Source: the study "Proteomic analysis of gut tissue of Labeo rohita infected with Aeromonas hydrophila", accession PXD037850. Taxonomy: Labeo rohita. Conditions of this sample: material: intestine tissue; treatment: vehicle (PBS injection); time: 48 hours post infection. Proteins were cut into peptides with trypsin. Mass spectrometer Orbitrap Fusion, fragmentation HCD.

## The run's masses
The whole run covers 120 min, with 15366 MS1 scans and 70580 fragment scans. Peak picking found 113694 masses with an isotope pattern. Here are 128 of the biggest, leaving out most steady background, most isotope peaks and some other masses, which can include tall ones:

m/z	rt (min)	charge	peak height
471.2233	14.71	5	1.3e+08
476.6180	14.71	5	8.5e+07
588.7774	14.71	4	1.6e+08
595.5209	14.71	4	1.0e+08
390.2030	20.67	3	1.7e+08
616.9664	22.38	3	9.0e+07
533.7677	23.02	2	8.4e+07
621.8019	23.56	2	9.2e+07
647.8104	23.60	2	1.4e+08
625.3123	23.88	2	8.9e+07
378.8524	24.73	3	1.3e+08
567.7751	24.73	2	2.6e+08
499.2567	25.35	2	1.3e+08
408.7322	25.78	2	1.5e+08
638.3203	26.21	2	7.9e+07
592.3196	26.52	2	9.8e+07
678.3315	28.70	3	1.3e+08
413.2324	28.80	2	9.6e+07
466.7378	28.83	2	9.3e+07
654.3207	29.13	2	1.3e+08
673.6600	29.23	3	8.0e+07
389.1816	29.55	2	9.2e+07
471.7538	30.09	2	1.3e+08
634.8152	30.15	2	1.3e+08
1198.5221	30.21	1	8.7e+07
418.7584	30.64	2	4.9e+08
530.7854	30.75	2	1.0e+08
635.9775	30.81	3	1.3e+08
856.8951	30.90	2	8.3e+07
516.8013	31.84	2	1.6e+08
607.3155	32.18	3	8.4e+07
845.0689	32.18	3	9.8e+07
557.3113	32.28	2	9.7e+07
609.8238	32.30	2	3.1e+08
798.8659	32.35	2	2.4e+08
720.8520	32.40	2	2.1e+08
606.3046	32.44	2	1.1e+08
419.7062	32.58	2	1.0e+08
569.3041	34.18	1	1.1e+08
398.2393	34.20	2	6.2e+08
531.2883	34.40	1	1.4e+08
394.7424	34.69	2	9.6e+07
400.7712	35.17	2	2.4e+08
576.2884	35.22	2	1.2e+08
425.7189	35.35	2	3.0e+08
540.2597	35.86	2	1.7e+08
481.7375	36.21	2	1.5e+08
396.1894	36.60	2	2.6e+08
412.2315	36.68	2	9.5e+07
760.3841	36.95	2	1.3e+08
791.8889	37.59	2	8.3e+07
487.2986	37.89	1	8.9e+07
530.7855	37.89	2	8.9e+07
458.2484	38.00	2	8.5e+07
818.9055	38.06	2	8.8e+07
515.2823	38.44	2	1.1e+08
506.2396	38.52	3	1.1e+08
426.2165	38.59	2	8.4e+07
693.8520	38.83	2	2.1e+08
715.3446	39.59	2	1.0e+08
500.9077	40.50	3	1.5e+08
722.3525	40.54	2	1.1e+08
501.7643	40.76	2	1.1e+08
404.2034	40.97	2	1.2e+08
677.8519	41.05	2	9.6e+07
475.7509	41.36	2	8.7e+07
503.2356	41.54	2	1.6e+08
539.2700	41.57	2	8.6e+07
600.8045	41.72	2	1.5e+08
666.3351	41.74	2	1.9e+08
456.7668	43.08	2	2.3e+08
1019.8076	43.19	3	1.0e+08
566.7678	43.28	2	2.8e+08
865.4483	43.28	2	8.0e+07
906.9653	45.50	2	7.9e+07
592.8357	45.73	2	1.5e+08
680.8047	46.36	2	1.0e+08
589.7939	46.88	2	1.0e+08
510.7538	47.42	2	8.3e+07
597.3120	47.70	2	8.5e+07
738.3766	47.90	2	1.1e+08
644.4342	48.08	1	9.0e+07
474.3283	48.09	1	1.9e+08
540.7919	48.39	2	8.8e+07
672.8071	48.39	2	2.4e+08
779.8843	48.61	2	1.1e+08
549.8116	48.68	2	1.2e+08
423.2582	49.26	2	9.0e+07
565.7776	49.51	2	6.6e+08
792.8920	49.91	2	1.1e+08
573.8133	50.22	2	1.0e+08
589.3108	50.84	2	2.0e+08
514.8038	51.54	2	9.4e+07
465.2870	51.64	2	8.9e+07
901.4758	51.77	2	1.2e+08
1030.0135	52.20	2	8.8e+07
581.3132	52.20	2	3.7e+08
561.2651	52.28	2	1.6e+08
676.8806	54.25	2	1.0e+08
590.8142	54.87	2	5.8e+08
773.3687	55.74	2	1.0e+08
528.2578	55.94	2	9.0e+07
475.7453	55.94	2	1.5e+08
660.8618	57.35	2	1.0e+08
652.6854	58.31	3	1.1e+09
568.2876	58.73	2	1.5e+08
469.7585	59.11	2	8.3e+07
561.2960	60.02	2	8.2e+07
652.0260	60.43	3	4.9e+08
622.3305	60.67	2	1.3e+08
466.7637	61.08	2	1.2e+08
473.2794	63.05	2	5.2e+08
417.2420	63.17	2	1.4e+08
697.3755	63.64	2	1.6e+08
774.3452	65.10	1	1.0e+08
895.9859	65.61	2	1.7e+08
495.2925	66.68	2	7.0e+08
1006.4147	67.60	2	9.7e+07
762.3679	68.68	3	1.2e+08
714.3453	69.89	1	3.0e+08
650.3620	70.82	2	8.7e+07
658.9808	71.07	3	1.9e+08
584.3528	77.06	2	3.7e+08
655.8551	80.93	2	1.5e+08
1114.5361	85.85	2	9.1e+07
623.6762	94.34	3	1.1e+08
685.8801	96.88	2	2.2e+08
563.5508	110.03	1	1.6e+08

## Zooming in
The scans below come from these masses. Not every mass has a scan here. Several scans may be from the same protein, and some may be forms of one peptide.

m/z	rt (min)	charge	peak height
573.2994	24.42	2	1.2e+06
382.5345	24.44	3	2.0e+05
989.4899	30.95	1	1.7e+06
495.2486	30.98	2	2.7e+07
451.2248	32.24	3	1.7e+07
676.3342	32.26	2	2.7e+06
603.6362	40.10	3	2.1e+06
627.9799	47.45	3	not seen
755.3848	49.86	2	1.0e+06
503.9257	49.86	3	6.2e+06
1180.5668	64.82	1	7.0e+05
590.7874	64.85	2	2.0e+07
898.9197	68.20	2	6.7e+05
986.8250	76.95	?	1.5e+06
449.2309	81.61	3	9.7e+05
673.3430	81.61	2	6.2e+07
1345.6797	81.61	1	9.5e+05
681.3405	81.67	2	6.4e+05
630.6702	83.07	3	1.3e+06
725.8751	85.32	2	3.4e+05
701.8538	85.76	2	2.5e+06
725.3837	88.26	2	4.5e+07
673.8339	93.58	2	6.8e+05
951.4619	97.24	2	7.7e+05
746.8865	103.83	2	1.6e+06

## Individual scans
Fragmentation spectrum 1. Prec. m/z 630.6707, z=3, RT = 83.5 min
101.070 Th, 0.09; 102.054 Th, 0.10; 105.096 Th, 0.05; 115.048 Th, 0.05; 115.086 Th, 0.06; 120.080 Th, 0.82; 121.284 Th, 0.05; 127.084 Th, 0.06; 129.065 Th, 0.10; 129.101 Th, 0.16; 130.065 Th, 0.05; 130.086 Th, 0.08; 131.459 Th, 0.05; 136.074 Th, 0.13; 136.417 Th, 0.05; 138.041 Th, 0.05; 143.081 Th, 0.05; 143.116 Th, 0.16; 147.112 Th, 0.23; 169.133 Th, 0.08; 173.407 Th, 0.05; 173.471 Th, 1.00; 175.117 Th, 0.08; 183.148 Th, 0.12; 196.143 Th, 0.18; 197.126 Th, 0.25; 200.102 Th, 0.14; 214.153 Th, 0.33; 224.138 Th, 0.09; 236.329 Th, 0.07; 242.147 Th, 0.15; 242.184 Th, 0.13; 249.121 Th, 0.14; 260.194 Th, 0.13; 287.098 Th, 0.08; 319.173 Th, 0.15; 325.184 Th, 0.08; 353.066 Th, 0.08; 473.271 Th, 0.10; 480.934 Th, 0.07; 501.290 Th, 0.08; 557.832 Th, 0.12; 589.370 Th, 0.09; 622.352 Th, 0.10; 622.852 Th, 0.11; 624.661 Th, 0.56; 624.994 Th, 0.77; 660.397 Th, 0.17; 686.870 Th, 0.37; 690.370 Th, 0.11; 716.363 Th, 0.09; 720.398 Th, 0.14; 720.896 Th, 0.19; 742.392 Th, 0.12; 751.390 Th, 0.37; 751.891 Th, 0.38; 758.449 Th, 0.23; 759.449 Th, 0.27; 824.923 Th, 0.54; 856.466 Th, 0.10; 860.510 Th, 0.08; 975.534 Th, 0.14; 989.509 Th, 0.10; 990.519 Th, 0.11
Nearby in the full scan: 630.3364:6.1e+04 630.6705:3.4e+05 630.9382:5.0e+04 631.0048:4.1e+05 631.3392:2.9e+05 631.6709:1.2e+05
Peak identities:
147.112 y1 +K
260.194 y2 +I
501.290 y8(2+)
557.832 y9(2+) +I
622.352 y10(2+) +E
686.870 y11(2+) +E
751.390 y12(2+) +E
824.923 y13(2+) +F
242.147 b2 +QI
129.101 y1-H2O
130.086 y1-NH3
242.184 y2-H2O
742.392 y12-H2O(2+)
224.138 b2-H2O
101.070 a1
214.153 a2
624.661 p-H2O(3+)
624.994 p-NH3(3+)
102.054 imm(E)
120.080 imm(F)
622.852 y10(2+)+i
751.891 y12(2+)+i
Assignment: QIFEEEIRELQSQIK
Confidence: confident
From: Keratin, type II cytoskeletal 8 (H4Q32_015947, A0ABQ8LGT7) (or a close relative)

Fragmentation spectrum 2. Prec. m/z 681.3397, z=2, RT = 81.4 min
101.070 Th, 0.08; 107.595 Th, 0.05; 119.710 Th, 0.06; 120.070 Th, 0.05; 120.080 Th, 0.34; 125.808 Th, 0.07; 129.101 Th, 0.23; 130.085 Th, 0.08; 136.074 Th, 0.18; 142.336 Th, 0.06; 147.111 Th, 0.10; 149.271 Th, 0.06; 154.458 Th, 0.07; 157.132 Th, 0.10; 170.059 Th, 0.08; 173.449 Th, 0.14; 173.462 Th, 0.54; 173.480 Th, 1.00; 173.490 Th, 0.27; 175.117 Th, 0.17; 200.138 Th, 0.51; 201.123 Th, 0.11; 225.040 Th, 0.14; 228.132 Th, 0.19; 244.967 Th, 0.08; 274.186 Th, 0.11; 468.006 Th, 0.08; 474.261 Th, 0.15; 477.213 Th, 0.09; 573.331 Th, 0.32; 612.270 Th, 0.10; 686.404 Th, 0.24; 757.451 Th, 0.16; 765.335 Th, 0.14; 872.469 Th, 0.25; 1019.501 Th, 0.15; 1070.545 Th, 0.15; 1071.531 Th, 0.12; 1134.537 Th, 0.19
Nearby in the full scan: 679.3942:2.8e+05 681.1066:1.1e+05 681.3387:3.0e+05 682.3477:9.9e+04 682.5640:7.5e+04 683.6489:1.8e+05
Peak identities:
175.117 y1 +R
274.186 y2 +V
474.261 y4 +AE
573.331 y5 +V
757.451 y7 +AI
872.469 y8 +D
1019.501 y9 +M[Oxidation]
1134.537 y10 +D
228.132 b2 +NL
1070.545 y10-CH4SO
200.138 a2
Assignment: NLDM[Oxidation]DAIVAEVR
Confidence: confident
From: Keratin, type II cytoskeletal 8 (H4Q32_015947, A0ABQ8LGT7) (or a close relative)

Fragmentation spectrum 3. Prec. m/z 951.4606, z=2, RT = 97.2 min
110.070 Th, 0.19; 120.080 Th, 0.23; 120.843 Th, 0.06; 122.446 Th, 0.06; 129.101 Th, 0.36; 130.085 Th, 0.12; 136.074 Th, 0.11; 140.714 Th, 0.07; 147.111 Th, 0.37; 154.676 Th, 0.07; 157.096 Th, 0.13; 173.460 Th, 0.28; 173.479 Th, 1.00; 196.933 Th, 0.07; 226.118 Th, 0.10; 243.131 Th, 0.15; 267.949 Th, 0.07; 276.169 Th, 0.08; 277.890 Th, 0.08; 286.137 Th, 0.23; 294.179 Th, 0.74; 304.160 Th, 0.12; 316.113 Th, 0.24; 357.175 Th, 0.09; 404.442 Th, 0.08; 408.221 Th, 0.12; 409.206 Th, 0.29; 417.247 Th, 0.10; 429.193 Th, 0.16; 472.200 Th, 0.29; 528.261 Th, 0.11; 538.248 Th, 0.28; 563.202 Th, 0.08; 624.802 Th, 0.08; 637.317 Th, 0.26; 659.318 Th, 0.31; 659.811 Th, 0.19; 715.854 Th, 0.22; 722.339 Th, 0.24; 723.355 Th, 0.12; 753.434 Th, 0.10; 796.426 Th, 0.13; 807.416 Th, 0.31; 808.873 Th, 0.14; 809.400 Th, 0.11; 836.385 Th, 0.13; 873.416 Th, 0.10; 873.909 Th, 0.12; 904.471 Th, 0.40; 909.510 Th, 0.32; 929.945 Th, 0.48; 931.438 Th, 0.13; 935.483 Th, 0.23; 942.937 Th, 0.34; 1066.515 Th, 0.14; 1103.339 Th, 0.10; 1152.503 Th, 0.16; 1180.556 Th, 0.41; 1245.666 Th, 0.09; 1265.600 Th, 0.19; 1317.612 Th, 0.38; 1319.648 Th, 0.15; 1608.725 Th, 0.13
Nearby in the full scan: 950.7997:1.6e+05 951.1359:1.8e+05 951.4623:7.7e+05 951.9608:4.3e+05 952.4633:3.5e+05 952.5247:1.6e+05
Peak identities:
147.111 y1 +K
294.179 y2 +F
409.206 y3 +D
538.248 y4 +E
637.317 y5 +V
807.416 y7 +GL
935.483 y8 +Q
1066.515 y9 +M
1180.556 y10 +N
1317.612 y11 +H
659.318 y11(2+)
715.854 y12(2+) +L
808.873 y14(2+) +AD
873.416 y15(2+) +E
157.096 b1 +[Carbamyl]-L
286.137 b2 +E
357.175 b3 +A
472.200 b4 +D
722.339 b6 +LH
836.385 b7 +N
1152.503 b10 +MQG
1265.600 b11 +L
1608.725 b14 +VED
130.085 y1-NH3
276.169 y2-H2O
129.101 a1
942.937 p-NH3(2+)
316.113 int. EAD
429.193 int. EADL
110.070 imm(H)
120.080 imm(F)
Assignment: [Carbamyl]-LEADLHNMQGLVEDFK
Confidence: probable
From: Keratin, type II cytoskeletal 8 (H4Q32_015947, A0ABQ8LGT7) (or a close relative)

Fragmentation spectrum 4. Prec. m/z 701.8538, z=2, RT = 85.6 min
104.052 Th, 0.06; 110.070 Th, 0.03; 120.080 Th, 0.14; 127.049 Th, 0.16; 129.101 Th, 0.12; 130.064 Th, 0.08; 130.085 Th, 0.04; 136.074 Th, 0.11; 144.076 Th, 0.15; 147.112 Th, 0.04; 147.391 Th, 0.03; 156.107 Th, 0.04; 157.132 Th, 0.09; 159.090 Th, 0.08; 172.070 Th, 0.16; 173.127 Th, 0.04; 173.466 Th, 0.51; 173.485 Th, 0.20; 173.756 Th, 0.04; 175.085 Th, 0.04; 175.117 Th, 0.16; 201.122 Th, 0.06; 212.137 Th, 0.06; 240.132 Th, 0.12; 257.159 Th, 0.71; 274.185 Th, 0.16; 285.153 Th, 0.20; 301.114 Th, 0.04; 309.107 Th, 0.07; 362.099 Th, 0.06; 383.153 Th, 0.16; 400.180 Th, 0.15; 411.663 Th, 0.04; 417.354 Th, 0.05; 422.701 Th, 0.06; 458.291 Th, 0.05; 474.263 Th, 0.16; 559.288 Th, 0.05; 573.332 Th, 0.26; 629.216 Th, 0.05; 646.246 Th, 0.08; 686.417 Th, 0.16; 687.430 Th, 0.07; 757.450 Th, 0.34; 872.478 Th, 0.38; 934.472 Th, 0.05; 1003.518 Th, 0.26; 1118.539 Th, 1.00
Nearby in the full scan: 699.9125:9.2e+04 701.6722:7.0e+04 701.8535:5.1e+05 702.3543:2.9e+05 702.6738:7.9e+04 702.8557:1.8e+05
Relative to scan 2, the neutral mass is about 41.03 Da heavier. Shared peaks include scan 2's y1, y2, y4, y5, y7 and y8.
Peak identities:
175.117 y1 +R
274.185 y2 +V
474.263 y4 +AE
573.332 y5 +V
686.417 y6 +I
757.450 y7 +A
872.478 y8 +D
1003.518 y9 +M
1118.539 y10 +D
172.070 b1 +[Carbamidomethyl]-N
285.153 b2 +L
400.180 b3 +D
646.246 b5 +MD
383.153 b3-NH3
629.216 b5-NH3
144.076 a1
257.159 a2
362.099 int. DMD
104.052 imm(M)
Assignment: [Carbamidomethyl]-NLDMDAIVAEVR
Confidence: probable
From: Keratin, type II cytoskeletal 8 (H4Q32_015947, A0ABQ8LGT7) (or a close relative)

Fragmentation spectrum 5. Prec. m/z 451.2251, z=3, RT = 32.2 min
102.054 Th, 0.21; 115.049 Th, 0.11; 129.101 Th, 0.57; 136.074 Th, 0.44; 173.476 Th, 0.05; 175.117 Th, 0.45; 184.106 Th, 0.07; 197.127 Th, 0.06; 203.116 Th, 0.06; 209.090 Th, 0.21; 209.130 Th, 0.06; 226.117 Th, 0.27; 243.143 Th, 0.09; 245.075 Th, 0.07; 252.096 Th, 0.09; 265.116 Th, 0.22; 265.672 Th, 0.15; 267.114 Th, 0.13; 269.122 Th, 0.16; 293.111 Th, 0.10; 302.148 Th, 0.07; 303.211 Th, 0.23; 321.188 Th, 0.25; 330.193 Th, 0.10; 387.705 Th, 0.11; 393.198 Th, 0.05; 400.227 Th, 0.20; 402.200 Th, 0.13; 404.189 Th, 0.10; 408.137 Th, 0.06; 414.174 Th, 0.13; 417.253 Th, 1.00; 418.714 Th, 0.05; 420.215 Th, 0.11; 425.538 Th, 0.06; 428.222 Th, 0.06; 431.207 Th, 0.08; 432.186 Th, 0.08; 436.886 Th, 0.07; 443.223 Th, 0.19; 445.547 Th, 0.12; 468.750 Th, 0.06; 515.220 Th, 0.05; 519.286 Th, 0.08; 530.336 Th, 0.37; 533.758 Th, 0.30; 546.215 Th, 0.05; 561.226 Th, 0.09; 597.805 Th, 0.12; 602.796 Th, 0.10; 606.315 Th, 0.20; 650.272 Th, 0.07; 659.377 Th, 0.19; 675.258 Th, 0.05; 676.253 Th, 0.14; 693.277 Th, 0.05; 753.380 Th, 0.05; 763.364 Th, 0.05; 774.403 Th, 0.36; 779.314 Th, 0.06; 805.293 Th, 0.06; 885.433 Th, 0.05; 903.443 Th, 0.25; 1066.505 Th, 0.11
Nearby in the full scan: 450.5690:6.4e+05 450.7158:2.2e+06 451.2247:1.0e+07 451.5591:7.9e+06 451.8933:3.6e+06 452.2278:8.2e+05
Peak identities:
175.117 y1 +R
303.211 y2 +K
417.253 y3 +N
209.130 y3(2+)
530.336 y4 +I
265.672 y4(2+)
659.377 y5 +E
330.193 y5(2+)
774.403 y6 +D
387.705 y6(2+)
903.443 y7 +E
1066.505 y8 +Y
533.758 y8(2+)
597.805 y9(2+) +K
693.277 b5
400.227 y3-NH3
321.188 y5-H2O(2+)
885.433 y7-H2O
443.223 y7-H2O(2+)
269.122 b2-NH3
432.186 b3-NH3
561.226 b4-NH3
676.253 b5-NH3
805.293 b6-NH3
445.547 p-NH3(3+)
243.143 int. NK
245.075 int. ED
265.116 int. YE-CO
293.111 int. YE
408.137 int. YED
102.054 imm(E)
136.074 imm(Y)
Assignment: [Carbamyl]-NKYEDEINKR
Confidence: probable
From: Keratin, type II cytoskeletal 8 (H4Q32_015947, A0ABQ8LGT7) (or a close relative)

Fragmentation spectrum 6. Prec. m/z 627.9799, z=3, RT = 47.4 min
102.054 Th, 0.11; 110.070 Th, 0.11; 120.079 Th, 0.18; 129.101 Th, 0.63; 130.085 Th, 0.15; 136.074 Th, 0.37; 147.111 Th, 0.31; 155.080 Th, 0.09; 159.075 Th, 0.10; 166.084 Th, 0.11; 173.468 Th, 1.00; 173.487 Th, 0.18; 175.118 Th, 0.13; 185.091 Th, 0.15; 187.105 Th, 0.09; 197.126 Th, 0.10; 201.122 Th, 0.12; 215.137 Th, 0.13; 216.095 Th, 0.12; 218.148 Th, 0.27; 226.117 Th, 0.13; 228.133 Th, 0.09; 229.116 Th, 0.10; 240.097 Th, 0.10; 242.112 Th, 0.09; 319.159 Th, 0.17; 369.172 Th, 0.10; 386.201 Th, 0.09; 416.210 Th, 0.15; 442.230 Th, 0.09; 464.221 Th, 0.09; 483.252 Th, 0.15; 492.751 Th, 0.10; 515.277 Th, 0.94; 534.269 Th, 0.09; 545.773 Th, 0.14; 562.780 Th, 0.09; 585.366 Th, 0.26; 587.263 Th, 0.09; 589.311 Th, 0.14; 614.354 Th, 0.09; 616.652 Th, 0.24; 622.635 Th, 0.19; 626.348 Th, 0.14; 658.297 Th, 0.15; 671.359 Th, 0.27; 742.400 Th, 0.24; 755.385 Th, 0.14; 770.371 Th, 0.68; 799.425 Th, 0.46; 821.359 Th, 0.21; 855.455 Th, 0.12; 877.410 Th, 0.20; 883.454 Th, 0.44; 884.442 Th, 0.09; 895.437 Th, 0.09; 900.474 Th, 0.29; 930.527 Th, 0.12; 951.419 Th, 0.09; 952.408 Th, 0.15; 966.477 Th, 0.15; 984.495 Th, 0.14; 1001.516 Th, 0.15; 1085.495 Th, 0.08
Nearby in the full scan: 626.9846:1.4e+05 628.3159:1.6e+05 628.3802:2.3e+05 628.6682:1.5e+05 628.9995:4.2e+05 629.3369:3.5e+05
Peak identities:
147.111 y1 +K
218.148 y2 +A
589.311 y5 +ELE
930.527 y8 +NKV
770.371 y13(2+)
877.410 y15(2+) +DV
587.263 b5
658.297 b6 +A
821.359 b7 +Y
952.408 b8 +M
129.101 y1-H2O
130.085 y1-NH3
201.122 y2-NH3
671.359 y6-NH3
226.117 b2-H2O
102.054 imm(E)
136.074 imm(Y)
Assignment: KDVDEAYMNKVELEAK
Confidence: confident
From: Keratin, type II cytoskeletal 8 (H4Q32_015947, A0ABQ8LGT7) (or a close relative)
Probable second peptide in the scan: SSQRPDVLTTGAGVPVGDK [z=3] - y3 319.159, y5 515.277, y8 742.400, y9 799.425, b8 883.454, y10 900.474, b9 984.495, y11 1001.516

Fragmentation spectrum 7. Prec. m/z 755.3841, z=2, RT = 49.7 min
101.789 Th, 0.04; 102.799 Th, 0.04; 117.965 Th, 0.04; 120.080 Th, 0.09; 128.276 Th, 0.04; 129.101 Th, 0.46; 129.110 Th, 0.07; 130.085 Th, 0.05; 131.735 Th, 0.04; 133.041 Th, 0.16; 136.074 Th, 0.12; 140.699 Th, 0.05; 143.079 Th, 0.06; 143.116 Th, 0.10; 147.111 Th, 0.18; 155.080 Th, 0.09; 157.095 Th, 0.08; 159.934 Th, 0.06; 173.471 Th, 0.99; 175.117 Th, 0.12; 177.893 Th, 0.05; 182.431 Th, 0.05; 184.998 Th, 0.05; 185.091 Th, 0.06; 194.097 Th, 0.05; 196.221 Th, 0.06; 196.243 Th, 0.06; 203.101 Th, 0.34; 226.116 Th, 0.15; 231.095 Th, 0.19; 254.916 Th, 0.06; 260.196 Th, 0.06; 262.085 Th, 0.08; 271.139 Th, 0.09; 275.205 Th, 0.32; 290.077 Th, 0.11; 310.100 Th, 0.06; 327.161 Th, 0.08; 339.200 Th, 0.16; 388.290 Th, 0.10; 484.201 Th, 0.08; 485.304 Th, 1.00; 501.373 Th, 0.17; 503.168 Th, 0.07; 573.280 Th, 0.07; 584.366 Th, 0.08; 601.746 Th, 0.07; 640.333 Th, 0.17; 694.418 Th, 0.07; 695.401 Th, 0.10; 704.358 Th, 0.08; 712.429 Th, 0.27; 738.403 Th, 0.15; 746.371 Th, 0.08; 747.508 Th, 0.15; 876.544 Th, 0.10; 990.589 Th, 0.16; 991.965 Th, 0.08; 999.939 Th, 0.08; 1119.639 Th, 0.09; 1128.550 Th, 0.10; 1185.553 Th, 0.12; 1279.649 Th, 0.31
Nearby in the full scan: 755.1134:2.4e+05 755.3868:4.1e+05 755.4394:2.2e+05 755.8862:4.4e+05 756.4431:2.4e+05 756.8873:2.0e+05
Peak identities:
147.111 y1 +K
275.205 y2 +K
388.290 y3 +I
501.373 y4 +L
747.508 y6 +FV
876.544 y7 +E
990.589 y8 +N
1119.639 y9 +E
1279.649 y10 +C[Carbamidomethyl]
640.333 y10(2+)
231.095 b2 +TE
129.101 y1-H2O
130.085 y1-NH3
203.101 a2
746.371 p-H2O(2+)
120.080 imm(F)
133.041 imm(C(cam))
Assignment: TEC[Carbamidomethyl]ENEFVLIKK
Confidence: confident
From: Keratin, type II cytoskeletal 8 (H4Q32_015947, A0ABQ8LGT7) (or a close relative)

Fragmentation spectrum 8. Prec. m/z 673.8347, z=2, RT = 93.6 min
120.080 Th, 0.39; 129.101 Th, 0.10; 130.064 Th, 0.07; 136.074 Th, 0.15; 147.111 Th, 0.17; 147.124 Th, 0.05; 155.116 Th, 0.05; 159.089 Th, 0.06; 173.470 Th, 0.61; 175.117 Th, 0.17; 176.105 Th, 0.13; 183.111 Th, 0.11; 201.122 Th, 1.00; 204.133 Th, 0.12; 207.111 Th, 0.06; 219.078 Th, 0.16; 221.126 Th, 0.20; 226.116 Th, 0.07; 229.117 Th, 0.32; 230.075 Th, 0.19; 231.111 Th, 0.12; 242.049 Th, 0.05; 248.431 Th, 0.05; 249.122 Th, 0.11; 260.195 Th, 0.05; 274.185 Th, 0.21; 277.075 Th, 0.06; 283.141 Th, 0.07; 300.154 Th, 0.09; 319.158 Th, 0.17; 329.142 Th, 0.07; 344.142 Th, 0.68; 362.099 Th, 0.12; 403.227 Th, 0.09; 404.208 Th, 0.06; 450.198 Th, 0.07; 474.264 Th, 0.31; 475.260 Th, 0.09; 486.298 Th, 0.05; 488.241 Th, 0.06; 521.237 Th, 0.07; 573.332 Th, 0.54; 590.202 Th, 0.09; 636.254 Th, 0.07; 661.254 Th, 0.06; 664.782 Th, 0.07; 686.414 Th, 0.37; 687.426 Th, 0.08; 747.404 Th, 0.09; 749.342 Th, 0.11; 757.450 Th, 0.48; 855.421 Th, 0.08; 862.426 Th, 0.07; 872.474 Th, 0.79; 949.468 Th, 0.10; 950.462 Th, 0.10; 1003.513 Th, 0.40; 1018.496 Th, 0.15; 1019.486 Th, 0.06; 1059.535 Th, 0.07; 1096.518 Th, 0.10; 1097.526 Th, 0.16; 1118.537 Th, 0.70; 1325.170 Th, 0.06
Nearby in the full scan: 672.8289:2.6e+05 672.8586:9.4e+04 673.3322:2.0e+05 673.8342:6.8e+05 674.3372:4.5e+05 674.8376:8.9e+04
Relative to scan 4, the neutral mass is about 56.04 Da lighter. Shared peaks include that scan's y2, y4, y5, y6, y7, y8, y9 and y10. Shifted by that mass: scan 4's b2 to 229.117, b3 to 344.142, b5 to 590.202.
Peak identities:
175.117 y1 +R
274.185 y2 +V
403.227 y3 +E
474.264 y4 +A
573.332 y5 +V
686.414 y6 +I
757.450 y7 +A
872.474 y8 +D
1003.513 y9 +M
1118.537 y10 +D
229.117 b2 +N[Deamidated]L
344.142 b3 +D
590.202 b5 +MD
201.122 a2
300.154 int. DAI
362.099 int. DMD
Assignment: N[Deamidated]LDMDAIVAEVR
Confidence: confident
From: Keratin, type II cytoskeletal 8 (H4Q32_015947, A0ABQ8LGT7) (or a close relative)

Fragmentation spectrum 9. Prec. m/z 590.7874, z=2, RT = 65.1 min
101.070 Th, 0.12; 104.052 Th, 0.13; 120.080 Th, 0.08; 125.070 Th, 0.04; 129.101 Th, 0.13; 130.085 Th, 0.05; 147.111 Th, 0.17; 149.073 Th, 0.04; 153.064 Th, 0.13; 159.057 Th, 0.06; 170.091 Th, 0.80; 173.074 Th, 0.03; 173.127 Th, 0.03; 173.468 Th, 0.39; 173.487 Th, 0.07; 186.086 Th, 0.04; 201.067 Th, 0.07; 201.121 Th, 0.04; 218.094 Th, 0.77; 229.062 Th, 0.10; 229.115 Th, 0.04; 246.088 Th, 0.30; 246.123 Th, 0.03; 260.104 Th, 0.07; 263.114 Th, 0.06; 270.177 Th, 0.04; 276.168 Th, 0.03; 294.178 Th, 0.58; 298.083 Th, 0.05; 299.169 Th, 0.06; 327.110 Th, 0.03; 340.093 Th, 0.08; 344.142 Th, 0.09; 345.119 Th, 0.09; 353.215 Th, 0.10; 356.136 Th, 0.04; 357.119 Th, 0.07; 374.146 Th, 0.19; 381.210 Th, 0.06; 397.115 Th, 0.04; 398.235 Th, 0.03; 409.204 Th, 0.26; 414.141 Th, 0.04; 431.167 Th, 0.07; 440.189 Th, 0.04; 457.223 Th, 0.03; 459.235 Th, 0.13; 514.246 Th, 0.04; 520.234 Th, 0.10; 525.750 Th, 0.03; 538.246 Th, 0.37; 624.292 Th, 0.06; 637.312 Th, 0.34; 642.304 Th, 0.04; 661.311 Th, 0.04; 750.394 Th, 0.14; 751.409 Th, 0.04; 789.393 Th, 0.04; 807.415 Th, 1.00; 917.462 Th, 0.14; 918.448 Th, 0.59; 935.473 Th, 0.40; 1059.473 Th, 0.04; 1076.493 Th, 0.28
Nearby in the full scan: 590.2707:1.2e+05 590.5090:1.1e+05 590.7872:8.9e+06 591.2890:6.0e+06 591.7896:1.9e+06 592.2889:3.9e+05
Against scan 3, the neutral mass is about 721.35 Da lighter. Shared peaks include that scan's y1, y2, y3, y4, y5, y7 and y8. Shifted by that mass: scan 3's b10 to 431.167 (b4 here).
Peak identities:
147.111 y1 +K
294.178 y2 +F
409.204 y3 +D
538.246 y4 +E
637.312 y5 +V
750.394 y6 +L
807.415 y7 +G
935.473 y8 +Q
246.088 b2 +NM
374.146 b3 +Q
431.167 b4 +G
129.101 y1-H2O
130.085 y1-NH3
276.168 y2-H2O
520.234 y4-H2O
917.462 y8-H2O
918.448 y8-NH3
459.235 y8-H2O(2+)
229.062 b2-NH3
356.136 b3-H2O
357.119 b3-NH3
414.141 b4-NH3
218.094 a2
186.086 int. QG
201.121 int. VE-CO
229.115 int. VE
260.104 int. MQ
270.177 int. GLV
299.169 int. QGL
344.142 int. VED
398.235 int. QGLV
457.223 int. LVED
101.070 imm(Q)
104.052 imm(M)
120.080 imm(F)
Assignment: NMQGLVEDFK
Confidence: confident
From: Keratin, type II cytoskeletal 8 (H4Q32_015947, A0ABQ8LGT7) (or a close relative)

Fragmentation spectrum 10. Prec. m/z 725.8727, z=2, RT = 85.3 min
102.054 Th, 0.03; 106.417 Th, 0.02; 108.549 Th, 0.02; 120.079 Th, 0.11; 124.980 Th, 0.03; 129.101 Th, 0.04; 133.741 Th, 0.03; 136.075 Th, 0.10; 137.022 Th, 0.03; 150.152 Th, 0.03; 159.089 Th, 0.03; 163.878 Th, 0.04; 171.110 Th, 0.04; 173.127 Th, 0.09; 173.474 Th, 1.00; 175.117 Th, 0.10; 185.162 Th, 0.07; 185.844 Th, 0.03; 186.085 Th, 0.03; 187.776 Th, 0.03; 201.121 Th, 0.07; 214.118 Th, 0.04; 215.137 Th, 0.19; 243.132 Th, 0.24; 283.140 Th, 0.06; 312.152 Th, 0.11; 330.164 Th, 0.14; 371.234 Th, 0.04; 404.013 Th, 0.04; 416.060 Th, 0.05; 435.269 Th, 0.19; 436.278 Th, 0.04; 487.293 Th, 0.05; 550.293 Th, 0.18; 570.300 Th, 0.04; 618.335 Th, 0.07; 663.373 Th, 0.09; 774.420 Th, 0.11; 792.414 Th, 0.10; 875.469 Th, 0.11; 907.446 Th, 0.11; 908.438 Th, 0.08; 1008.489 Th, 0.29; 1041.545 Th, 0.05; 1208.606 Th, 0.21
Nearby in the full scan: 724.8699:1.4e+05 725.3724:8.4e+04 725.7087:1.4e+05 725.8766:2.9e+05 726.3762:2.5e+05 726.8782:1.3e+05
Peak identities:
175.117 y1 +R
435.269 y3 +FL
550.293 y4 +N[Deamidated]
663.373 y5 +I
792.414 y6 +E
907.446 y7 +D
1008.489 y8 +T
1208.606 y10 +SL
243.132 b2 +LE
330.164 b3 +S
312.152 b3-H2O
215.137 a2
173.127 int. SL-CO
201.121 int. SL
102.054 imm(E)
120.079 imm(F)
Assignment: LESLTDEIN[Deamidated]FLR
Confidence: confident
From: Keratin, type II cytoskeletal 8 (H4Q32_015947, A0ABQ8LGT7) (or a close relative)

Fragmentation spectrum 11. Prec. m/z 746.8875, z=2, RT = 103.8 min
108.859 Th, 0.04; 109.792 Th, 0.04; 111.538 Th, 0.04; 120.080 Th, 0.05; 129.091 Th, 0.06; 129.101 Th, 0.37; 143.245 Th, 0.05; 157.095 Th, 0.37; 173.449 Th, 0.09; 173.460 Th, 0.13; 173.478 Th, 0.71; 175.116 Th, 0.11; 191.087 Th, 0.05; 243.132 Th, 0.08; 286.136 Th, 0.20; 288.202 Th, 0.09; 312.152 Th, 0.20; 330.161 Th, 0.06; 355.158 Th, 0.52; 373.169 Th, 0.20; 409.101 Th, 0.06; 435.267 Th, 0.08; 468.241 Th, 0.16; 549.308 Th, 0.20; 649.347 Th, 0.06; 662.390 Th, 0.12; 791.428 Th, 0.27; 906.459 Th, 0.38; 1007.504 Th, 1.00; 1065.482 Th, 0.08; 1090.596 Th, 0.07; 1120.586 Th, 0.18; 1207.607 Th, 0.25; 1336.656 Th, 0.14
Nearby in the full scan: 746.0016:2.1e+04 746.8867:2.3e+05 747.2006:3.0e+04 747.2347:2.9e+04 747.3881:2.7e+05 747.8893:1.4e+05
Peak identities:
175.116 y1 +R
288.202 y2 +L
435.267 y3 +F
549.308 y4 +N
662.390 y5 +I
791.428 y6 +E
906.459 y7 +D
1007.504 y8 +T
1120.586 y9 +L
1207.607 y10 +S
1336.656 y11 +E
157.095 b1 +[Carbamyl]-L
286.136 b2 +E
373.169 b3 +S
355.158 b3-H2O
468.241 b4-H2O
129.101 a1
243.132 int. EI
312.152 int. ESL-H2O
330.161 int. ESL
120.080 imm(F)
Assignment: [Carbamyl]-LESLTDEINFLR
Confidence: probable
From: Keratin, type II cytoskeletal 8 (H4Q32_015947, A0ABQ8LGT7) (or a close relative)

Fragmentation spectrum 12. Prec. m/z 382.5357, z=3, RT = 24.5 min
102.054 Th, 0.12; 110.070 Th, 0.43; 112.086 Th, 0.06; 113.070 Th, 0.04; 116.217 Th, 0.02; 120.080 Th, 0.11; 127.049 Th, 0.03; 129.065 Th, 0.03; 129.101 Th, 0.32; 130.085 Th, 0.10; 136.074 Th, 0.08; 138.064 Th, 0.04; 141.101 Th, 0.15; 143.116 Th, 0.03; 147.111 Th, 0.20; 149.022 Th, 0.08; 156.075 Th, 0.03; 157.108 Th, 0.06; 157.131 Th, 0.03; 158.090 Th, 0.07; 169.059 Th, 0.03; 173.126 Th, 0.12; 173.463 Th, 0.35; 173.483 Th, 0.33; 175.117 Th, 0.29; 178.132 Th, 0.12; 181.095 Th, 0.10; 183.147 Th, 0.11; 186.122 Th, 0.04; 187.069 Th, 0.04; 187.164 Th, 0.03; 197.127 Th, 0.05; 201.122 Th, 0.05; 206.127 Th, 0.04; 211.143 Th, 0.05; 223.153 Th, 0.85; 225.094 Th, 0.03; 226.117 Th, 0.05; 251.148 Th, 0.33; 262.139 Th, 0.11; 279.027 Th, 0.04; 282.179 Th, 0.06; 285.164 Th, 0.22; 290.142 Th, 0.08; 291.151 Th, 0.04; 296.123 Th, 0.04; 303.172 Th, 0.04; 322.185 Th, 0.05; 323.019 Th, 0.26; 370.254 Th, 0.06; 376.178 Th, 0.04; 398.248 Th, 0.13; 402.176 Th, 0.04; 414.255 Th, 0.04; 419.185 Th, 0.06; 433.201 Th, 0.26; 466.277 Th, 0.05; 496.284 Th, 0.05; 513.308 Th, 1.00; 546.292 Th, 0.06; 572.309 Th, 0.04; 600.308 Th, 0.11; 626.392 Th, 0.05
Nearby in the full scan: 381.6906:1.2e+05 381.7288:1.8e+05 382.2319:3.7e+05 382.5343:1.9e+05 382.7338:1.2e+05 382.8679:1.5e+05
Peak identities:
147.111 y1 +K
262.139 y2 +D
376.178 y3 +N
433.201 y4 +G
546.292 y5 +L
285.164 b2 +RQ
398.248 b3 +L
600.308 b5 +DS
129.101 y1-H2O
130.085 y1-NH3
370.254 a3
572.309 a5
112.086 imm(R-NH3)
Assignment: RQLDSLGNDK
Confidence: confident
From: Keratin, type II cytoskeletal 8 (H4Q32_015947, A0ABQ8LGT7) (or a close relative)

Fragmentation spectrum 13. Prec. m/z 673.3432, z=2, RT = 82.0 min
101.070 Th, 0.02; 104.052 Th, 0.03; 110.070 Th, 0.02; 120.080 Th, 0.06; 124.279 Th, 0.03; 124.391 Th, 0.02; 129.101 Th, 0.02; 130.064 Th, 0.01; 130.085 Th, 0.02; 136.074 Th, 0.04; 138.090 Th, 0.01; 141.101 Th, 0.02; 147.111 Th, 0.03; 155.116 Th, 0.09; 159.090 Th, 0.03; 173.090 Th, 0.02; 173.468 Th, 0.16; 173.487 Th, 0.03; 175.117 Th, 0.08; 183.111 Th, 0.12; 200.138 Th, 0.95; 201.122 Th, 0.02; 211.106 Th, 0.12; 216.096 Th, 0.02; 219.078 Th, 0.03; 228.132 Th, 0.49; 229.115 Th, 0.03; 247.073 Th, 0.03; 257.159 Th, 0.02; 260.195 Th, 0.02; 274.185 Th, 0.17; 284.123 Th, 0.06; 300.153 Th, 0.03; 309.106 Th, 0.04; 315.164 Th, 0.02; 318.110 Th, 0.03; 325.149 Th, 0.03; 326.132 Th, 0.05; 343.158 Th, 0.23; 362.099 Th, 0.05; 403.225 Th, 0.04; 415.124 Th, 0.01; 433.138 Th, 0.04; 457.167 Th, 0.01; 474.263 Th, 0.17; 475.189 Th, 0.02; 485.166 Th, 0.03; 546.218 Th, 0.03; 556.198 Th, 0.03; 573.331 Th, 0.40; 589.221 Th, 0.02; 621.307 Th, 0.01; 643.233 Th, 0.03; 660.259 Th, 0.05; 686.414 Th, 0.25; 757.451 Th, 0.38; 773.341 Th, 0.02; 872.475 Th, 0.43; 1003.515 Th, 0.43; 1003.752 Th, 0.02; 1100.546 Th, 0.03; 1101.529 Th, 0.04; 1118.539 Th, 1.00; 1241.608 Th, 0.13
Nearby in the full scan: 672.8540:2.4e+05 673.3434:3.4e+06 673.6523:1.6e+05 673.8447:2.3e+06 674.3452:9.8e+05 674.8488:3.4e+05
Relative to scan 4, the neutral mass is about 57.02 Da lighter. Recurring here: that scan's y2, y4, y5, y6, y7, y8, y9 and y10. Moved by the same mass: scan 4's b2 to 228.132, b3 to 343.158, b5 to 589.221.
Peak identities:
175.117 y1 +R
274.185 y2 +V
403.225 y3 +E
474.263 y4 +A
573.331 y5 +V
686.414 y6 +I
757.451 y7 +A
872.475 y8 +D
1003.515 y9 +M
1118.539 y10 +D
228.132 b2 +NL
343.158 b3 +D
589.221 b5 +MD
660.259 b6 +A
773.341 b7 +I
257.159 y2-NH3
211.106 b2-NH3
325.149 b3-H2O
326.132 b3-NH3
457.167 b4-NH3
643.233 b6-NH3
200.138 a2
315.164 a3
201.122 int. LD-CO
219.078 int. DM-CO
229.115 int. LD
247.073 int. DM
300.153 int. DAI
318.110 int. MDA
362.099 int. DMD
433.138 int. DMDA
104.052 imm(M)
Assignment: NLDMDAIVAEVR
Confidence: confident
From: Keratin, type II cytoskeletal 8 (H4Q32_015947, A0ABQ8LGT7) (or a close relative)

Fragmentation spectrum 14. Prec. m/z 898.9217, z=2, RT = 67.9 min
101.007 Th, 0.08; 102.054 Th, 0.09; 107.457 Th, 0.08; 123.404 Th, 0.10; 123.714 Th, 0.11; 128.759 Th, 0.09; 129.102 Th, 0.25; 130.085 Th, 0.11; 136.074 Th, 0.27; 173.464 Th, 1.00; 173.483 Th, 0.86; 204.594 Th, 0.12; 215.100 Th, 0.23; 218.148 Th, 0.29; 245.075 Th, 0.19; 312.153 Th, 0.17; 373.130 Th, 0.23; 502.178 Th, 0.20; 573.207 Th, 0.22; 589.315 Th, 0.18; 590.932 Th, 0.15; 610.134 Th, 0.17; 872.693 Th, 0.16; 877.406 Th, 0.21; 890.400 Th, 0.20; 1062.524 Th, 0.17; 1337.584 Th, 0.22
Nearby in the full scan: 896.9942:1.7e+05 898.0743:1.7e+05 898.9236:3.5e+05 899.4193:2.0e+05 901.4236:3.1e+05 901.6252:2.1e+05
Peak identities:
218.148 y2 +AK
589.315 y5 +ELE
373.130 b3 +[Carbamyl]-DVD
502.178 b4 +E
573.207 b5 +A
1337.584 b11
129.102 y1-H2O
130.085 y1-NH3
890.400 p-NH3(2+)
102.054 imm(E)
136.074 imm(Y)
Assignment: [Carbamyl]-DVDEAYMNKVELEAK
Confidence: unlikely
From: Keratin, type II cytoskeletal 8 (H4Q32_015947, A0ABQ8LGT7) (or a close relative), if the peptide is right

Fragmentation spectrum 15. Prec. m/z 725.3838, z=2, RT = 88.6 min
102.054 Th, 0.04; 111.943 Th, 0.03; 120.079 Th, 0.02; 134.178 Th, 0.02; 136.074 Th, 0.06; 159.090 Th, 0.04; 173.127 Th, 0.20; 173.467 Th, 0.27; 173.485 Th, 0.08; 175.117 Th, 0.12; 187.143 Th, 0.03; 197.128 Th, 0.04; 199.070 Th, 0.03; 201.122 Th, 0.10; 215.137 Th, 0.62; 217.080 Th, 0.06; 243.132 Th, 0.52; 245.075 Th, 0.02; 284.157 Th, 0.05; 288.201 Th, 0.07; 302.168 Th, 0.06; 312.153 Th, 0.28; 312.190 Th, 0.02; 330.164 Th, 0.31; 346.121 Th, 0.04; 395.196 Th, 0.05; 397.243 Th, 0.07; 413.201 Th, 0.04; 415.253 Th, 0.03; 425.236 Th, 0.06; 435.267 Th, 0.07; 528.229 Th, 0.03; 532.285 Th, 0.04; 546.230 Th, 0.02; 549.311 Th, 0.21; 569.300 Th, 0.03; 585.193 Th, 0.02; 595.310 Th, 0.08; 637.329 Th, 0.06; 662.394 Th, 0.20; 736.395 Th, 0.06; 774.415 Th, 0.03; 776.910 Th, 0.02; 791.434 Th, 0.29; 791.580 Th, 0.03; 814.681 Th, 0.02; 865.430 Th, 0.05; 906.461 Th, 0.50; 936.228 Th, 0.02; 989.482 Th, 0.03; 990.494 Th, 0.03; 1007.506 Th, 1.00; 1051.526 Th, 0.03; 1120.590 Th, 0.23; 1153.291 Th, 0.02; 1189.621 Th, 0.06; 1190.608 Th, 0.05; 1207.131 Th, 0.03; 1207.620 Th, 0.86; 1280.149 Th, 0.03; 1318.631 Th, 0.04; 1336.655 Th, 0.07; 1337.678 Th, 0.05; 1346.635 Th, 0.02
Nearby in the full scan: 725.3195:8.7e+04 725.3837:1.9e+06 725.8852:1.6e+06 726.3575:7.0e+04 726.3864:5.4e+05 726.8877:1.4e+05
Compared with scan 10, this peptide measures about 0.98 Da lighter. Shared peaks include scan 10's b2, b3, y1 and y3. Shifted by that mass: scan 10's y4 to 549.311, y5 to 662.394, y6 to 791.434, y7 to 906.461, y8 to 1007.506.
Peak identities:
175.117 y1 +R
288.201 y2 +L
435.267 y3 +F
549.311 y4 +N
662.394 y5 +I
791.434 y6 +E
906.461 y7 +D
1007.506 y8 +T
1120.590 y9 +L
1207.620 y10 +S
1336.655 y11 +E
243.132 b2 +LE
330.164 b3 +S
532.285 y4-NH3
774.415 y6-NH3
1189.621 y10-H2O
595.310 y10-H2O(2+)
312.153 b3-H2O
425.236 b4-H2O
215.137 a2
302.168 a3
173.127 int. SL-CO
199.070 int. ES-H2O
201.122 int. SL
217.080 int. ES
245.075 int. DE
346.121 int. TDE
102.054 imm(E)
120.079 imm(F)
Assignment: LESLTDEINFLR
Confidence: confident
From: Keratin, type II cytoskeletal 8 (H4Q32_015947, A0ABQ8LGT7) (or a close relative)

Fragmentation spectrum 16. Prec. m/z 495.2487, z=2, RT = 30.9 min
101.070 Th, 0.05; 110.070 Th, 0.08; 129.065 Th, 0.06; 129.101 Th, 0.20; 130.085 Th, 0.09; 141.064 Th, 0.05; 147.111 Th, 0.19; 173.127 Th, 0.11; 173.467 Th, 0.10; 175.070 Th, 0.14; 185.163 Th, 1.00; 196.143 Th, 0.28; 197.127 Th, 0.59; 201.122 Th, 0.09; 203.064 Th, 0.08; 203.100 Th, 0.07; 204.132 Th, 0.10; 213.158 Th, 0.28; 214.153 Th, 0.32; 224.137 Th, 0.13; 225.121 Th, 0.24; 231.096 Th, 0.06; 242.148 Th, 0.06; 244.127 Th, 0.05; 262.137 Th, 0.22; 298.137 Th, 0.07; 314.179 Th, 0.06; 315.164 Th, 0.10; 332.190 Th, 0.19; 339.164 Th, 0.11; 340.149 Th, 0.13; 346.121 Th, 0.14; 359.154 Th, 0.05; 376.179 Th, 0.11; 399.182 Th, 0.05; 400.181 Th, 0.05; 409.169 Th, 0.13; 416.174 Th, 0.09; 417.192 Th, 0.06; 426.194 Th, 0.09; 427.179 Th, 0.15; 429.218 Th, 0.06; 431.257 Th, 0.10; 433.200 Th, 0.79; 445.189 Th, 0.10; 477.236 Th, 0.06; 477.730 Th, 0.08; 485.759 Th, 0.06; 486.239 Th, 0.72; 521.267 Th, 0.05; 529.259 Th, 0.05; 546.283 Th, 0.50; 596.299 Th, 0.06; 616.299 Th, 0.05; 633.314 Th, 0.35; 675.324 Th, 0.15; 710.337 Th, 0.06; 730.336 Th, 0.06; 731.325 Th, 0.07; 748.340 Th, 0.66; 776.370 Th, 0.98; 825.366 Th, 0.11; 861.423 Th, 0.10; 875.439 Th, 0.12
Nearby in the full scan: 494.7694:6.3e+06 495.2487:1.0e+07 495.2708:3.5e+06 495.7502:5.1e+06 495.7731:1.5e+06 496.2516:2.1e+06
Compared with scan 12, the neutral mass is about 156.10 Da lighter. Shared peaks include scan 12's y1, y2, y3, y4 and y5. Shifted by that mass: scan 12's b3 to 242.148 (b2 here).
Peak identities:
147.111 y1 +K
262.137 y2 +D
376.179 y3 +N
433.200 y4 +G
546.283 y5 +L
633.314 y6 +S
748.340 y7 +D
861.423 y8 +L
242.148 b2 +QL
129.101 y1-H2O
130.085 y1-NH3
244.127 y2-H2O
359.154 y3-NH3
416.174 y4-NH3
529.259 y5-NH3
730.336 y7-H2O
224.137 b2-H2O
225.121 b2-NH3
339.164 b3-H2O
340.149 b3-NH3
426.194 b4-H2O
427.179 b4-NH3
596.299 b6-H2O
710.337 b7-H2O
825.366 b8-H2O
101.070 a1
214.153 a2
486.239 p-H2O(2+)
173.127 int. SL-CO
175.070 int. DS-CO
201.122 int. SL
203.064 int. DS
400.181 int. LGND
Assignment: QLDSLGNDK
Confidence: confident
From: Keratin, type II cytoskeletal 8 (H4Q32_015947, A0ABQ8LGT7) (or a close relative)
Probable second peptide in the scan: LVTEDVQGK [z=2] - y2 204.132, b2 213.158, y3 332.190, y4 431.257, y6 675.324, y7 776.370, y8 875.439

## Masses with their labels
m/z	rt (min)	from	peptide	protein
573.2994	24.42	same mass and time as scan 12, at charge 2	RQLDSLGNDK	Keratin, type II cytoskeletal 8 (A0ABQ8LGT7) (or a close relative)
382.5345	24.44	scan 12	RQLDSLGNDK	Keratin, type II cytoskeletal 8 (A0ABQ8LGT7) (or a close relative)
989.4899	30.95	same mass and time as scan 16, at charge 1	QLDSLGNDK	Keratin, type II cytoskeletal 8 (A0ABQ8LGT7) (or a close relative)
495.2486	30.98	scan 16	QLDSLGNDK	Keratin, type II cytoskeletal 8 (A0ABQ8LGT7) (or a close relative)
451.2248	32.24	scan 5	[Carbamyl]-NKYEDEINKR	Keratin, type II cytoskeletal 8 (A0ABQ8LGT7) (or a close relative)
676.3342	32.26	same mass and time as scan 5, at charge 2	[Carbamyl]-NKYEDEINKR	Keratin, type II cytoskeletal 8 (A0ABQ8LGT7) (or a close relative)
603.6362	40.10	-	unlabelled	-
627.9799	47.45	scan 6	KDVDEAYMNKVELEAK	Keratin, type II cytoskeletal 8 (A0ABQ8LGT7) (or a close relative)
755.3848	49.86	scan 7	TEC[Carbamidomethyl]ENEFVLIKK	Keratin, type II cytoskeletal 8 (A0ABQ8LGT7) (or a close relative)
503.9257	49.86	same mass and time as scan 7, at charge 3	TEC[Carbamidomethyl]ENEFVLIKK	Keratin, type II cytoskeletal 8 (A0ABQ8LGT7) (or a close relative)
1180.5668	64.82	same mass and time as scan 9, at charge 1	NMQGLVEDFK	Keratin, type II cytoskeletal 8 (A0ABQ8LGT7) (or a close relative)
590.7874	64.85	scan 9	NMQGLVEDFK	Keratin, type II cytoskeletal 8 (A0ABQ8LGT7) (or a close relative)
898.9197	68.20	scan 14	[Carbamyl]-DVDEAYMNKVELEAK (only a guess)	Keratin, type II cytoskeletal 8 (A0ABQ8LGT7) (or a close relative), if the peptide is right
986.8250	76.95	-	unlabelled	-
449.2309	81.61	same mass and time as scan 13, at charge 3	NLDMDAIVAEVR	Keratin, type II cytoskeletal 8 (A0ABQ8LGT7) (or a close relative)
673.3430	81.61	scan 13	NLDMDAIVAEVR	Keratin, type II cytoskeletal 8 (A0ABQ8LGT7) (or a close relative)
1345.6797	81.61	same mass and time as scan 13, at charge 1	NLDMDAIVAEVR	Keratin, type II cytoskeletal 8 (A0ABQ8LGT7) (or a close relative)
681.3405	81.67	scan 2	NLDM[Oxidation]DAIVAEVR	Keratin, type II cytoskeletal 8 (A0ABQ8LGT7) (or a close relative)
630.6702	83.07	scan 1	QIFEEEIRELQSQIK	Keratin, type II cytoskeletal 8 (A0ABQ8LGT7) (or a close relative)
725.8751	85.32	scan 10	LESLTDEIN[Deamidated]FLR	Keratin, type II cytoskeletal 8 (A0ABQ8LGT7) (or a close relative)
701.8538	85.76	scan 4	[Carbamidomethyl]-NLDMDAIVAEVR	Keratin, type II cytoskeletal 8 (A0ABQ8LGT7) (or a close relative)
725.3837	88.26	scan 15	LESLTDEINFLR	Keratin, type II cytoskeletal 8 (A0ABQ8LGT7) (or a close relative)
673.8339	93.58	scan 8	N[Deamidated]LDMDAIVAEVR	Keratin, type II cytoskeletal 8 (A0ABQ8LGT7) (or a close relative)
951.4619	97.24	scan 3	[Carbamyl]-LEADLHNMQGLVEDFK	Keratin, type II cytoskeletal 8 (A0ABQ8LGT7) (or a close relative)
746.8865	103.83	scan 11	[Carbamyl]-LESLTDEINFLR	Keratin, type II cytoskeletal 8 (A0ABQ8LGT7) (or a close relative)

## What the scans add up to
- Scans 1, 2, 3, 4, 5, 6, 7, 8, 9, 10, 11, 12, 13, 15 and 16: 10 peptides of Keratin, type II cytoskeletal 8 (H4Q32_015947, A0ABQ8LGT7). These scans cover residues 228-237, 240-319 and 332-343 of its 587 residues. Scan 14 may belong here too.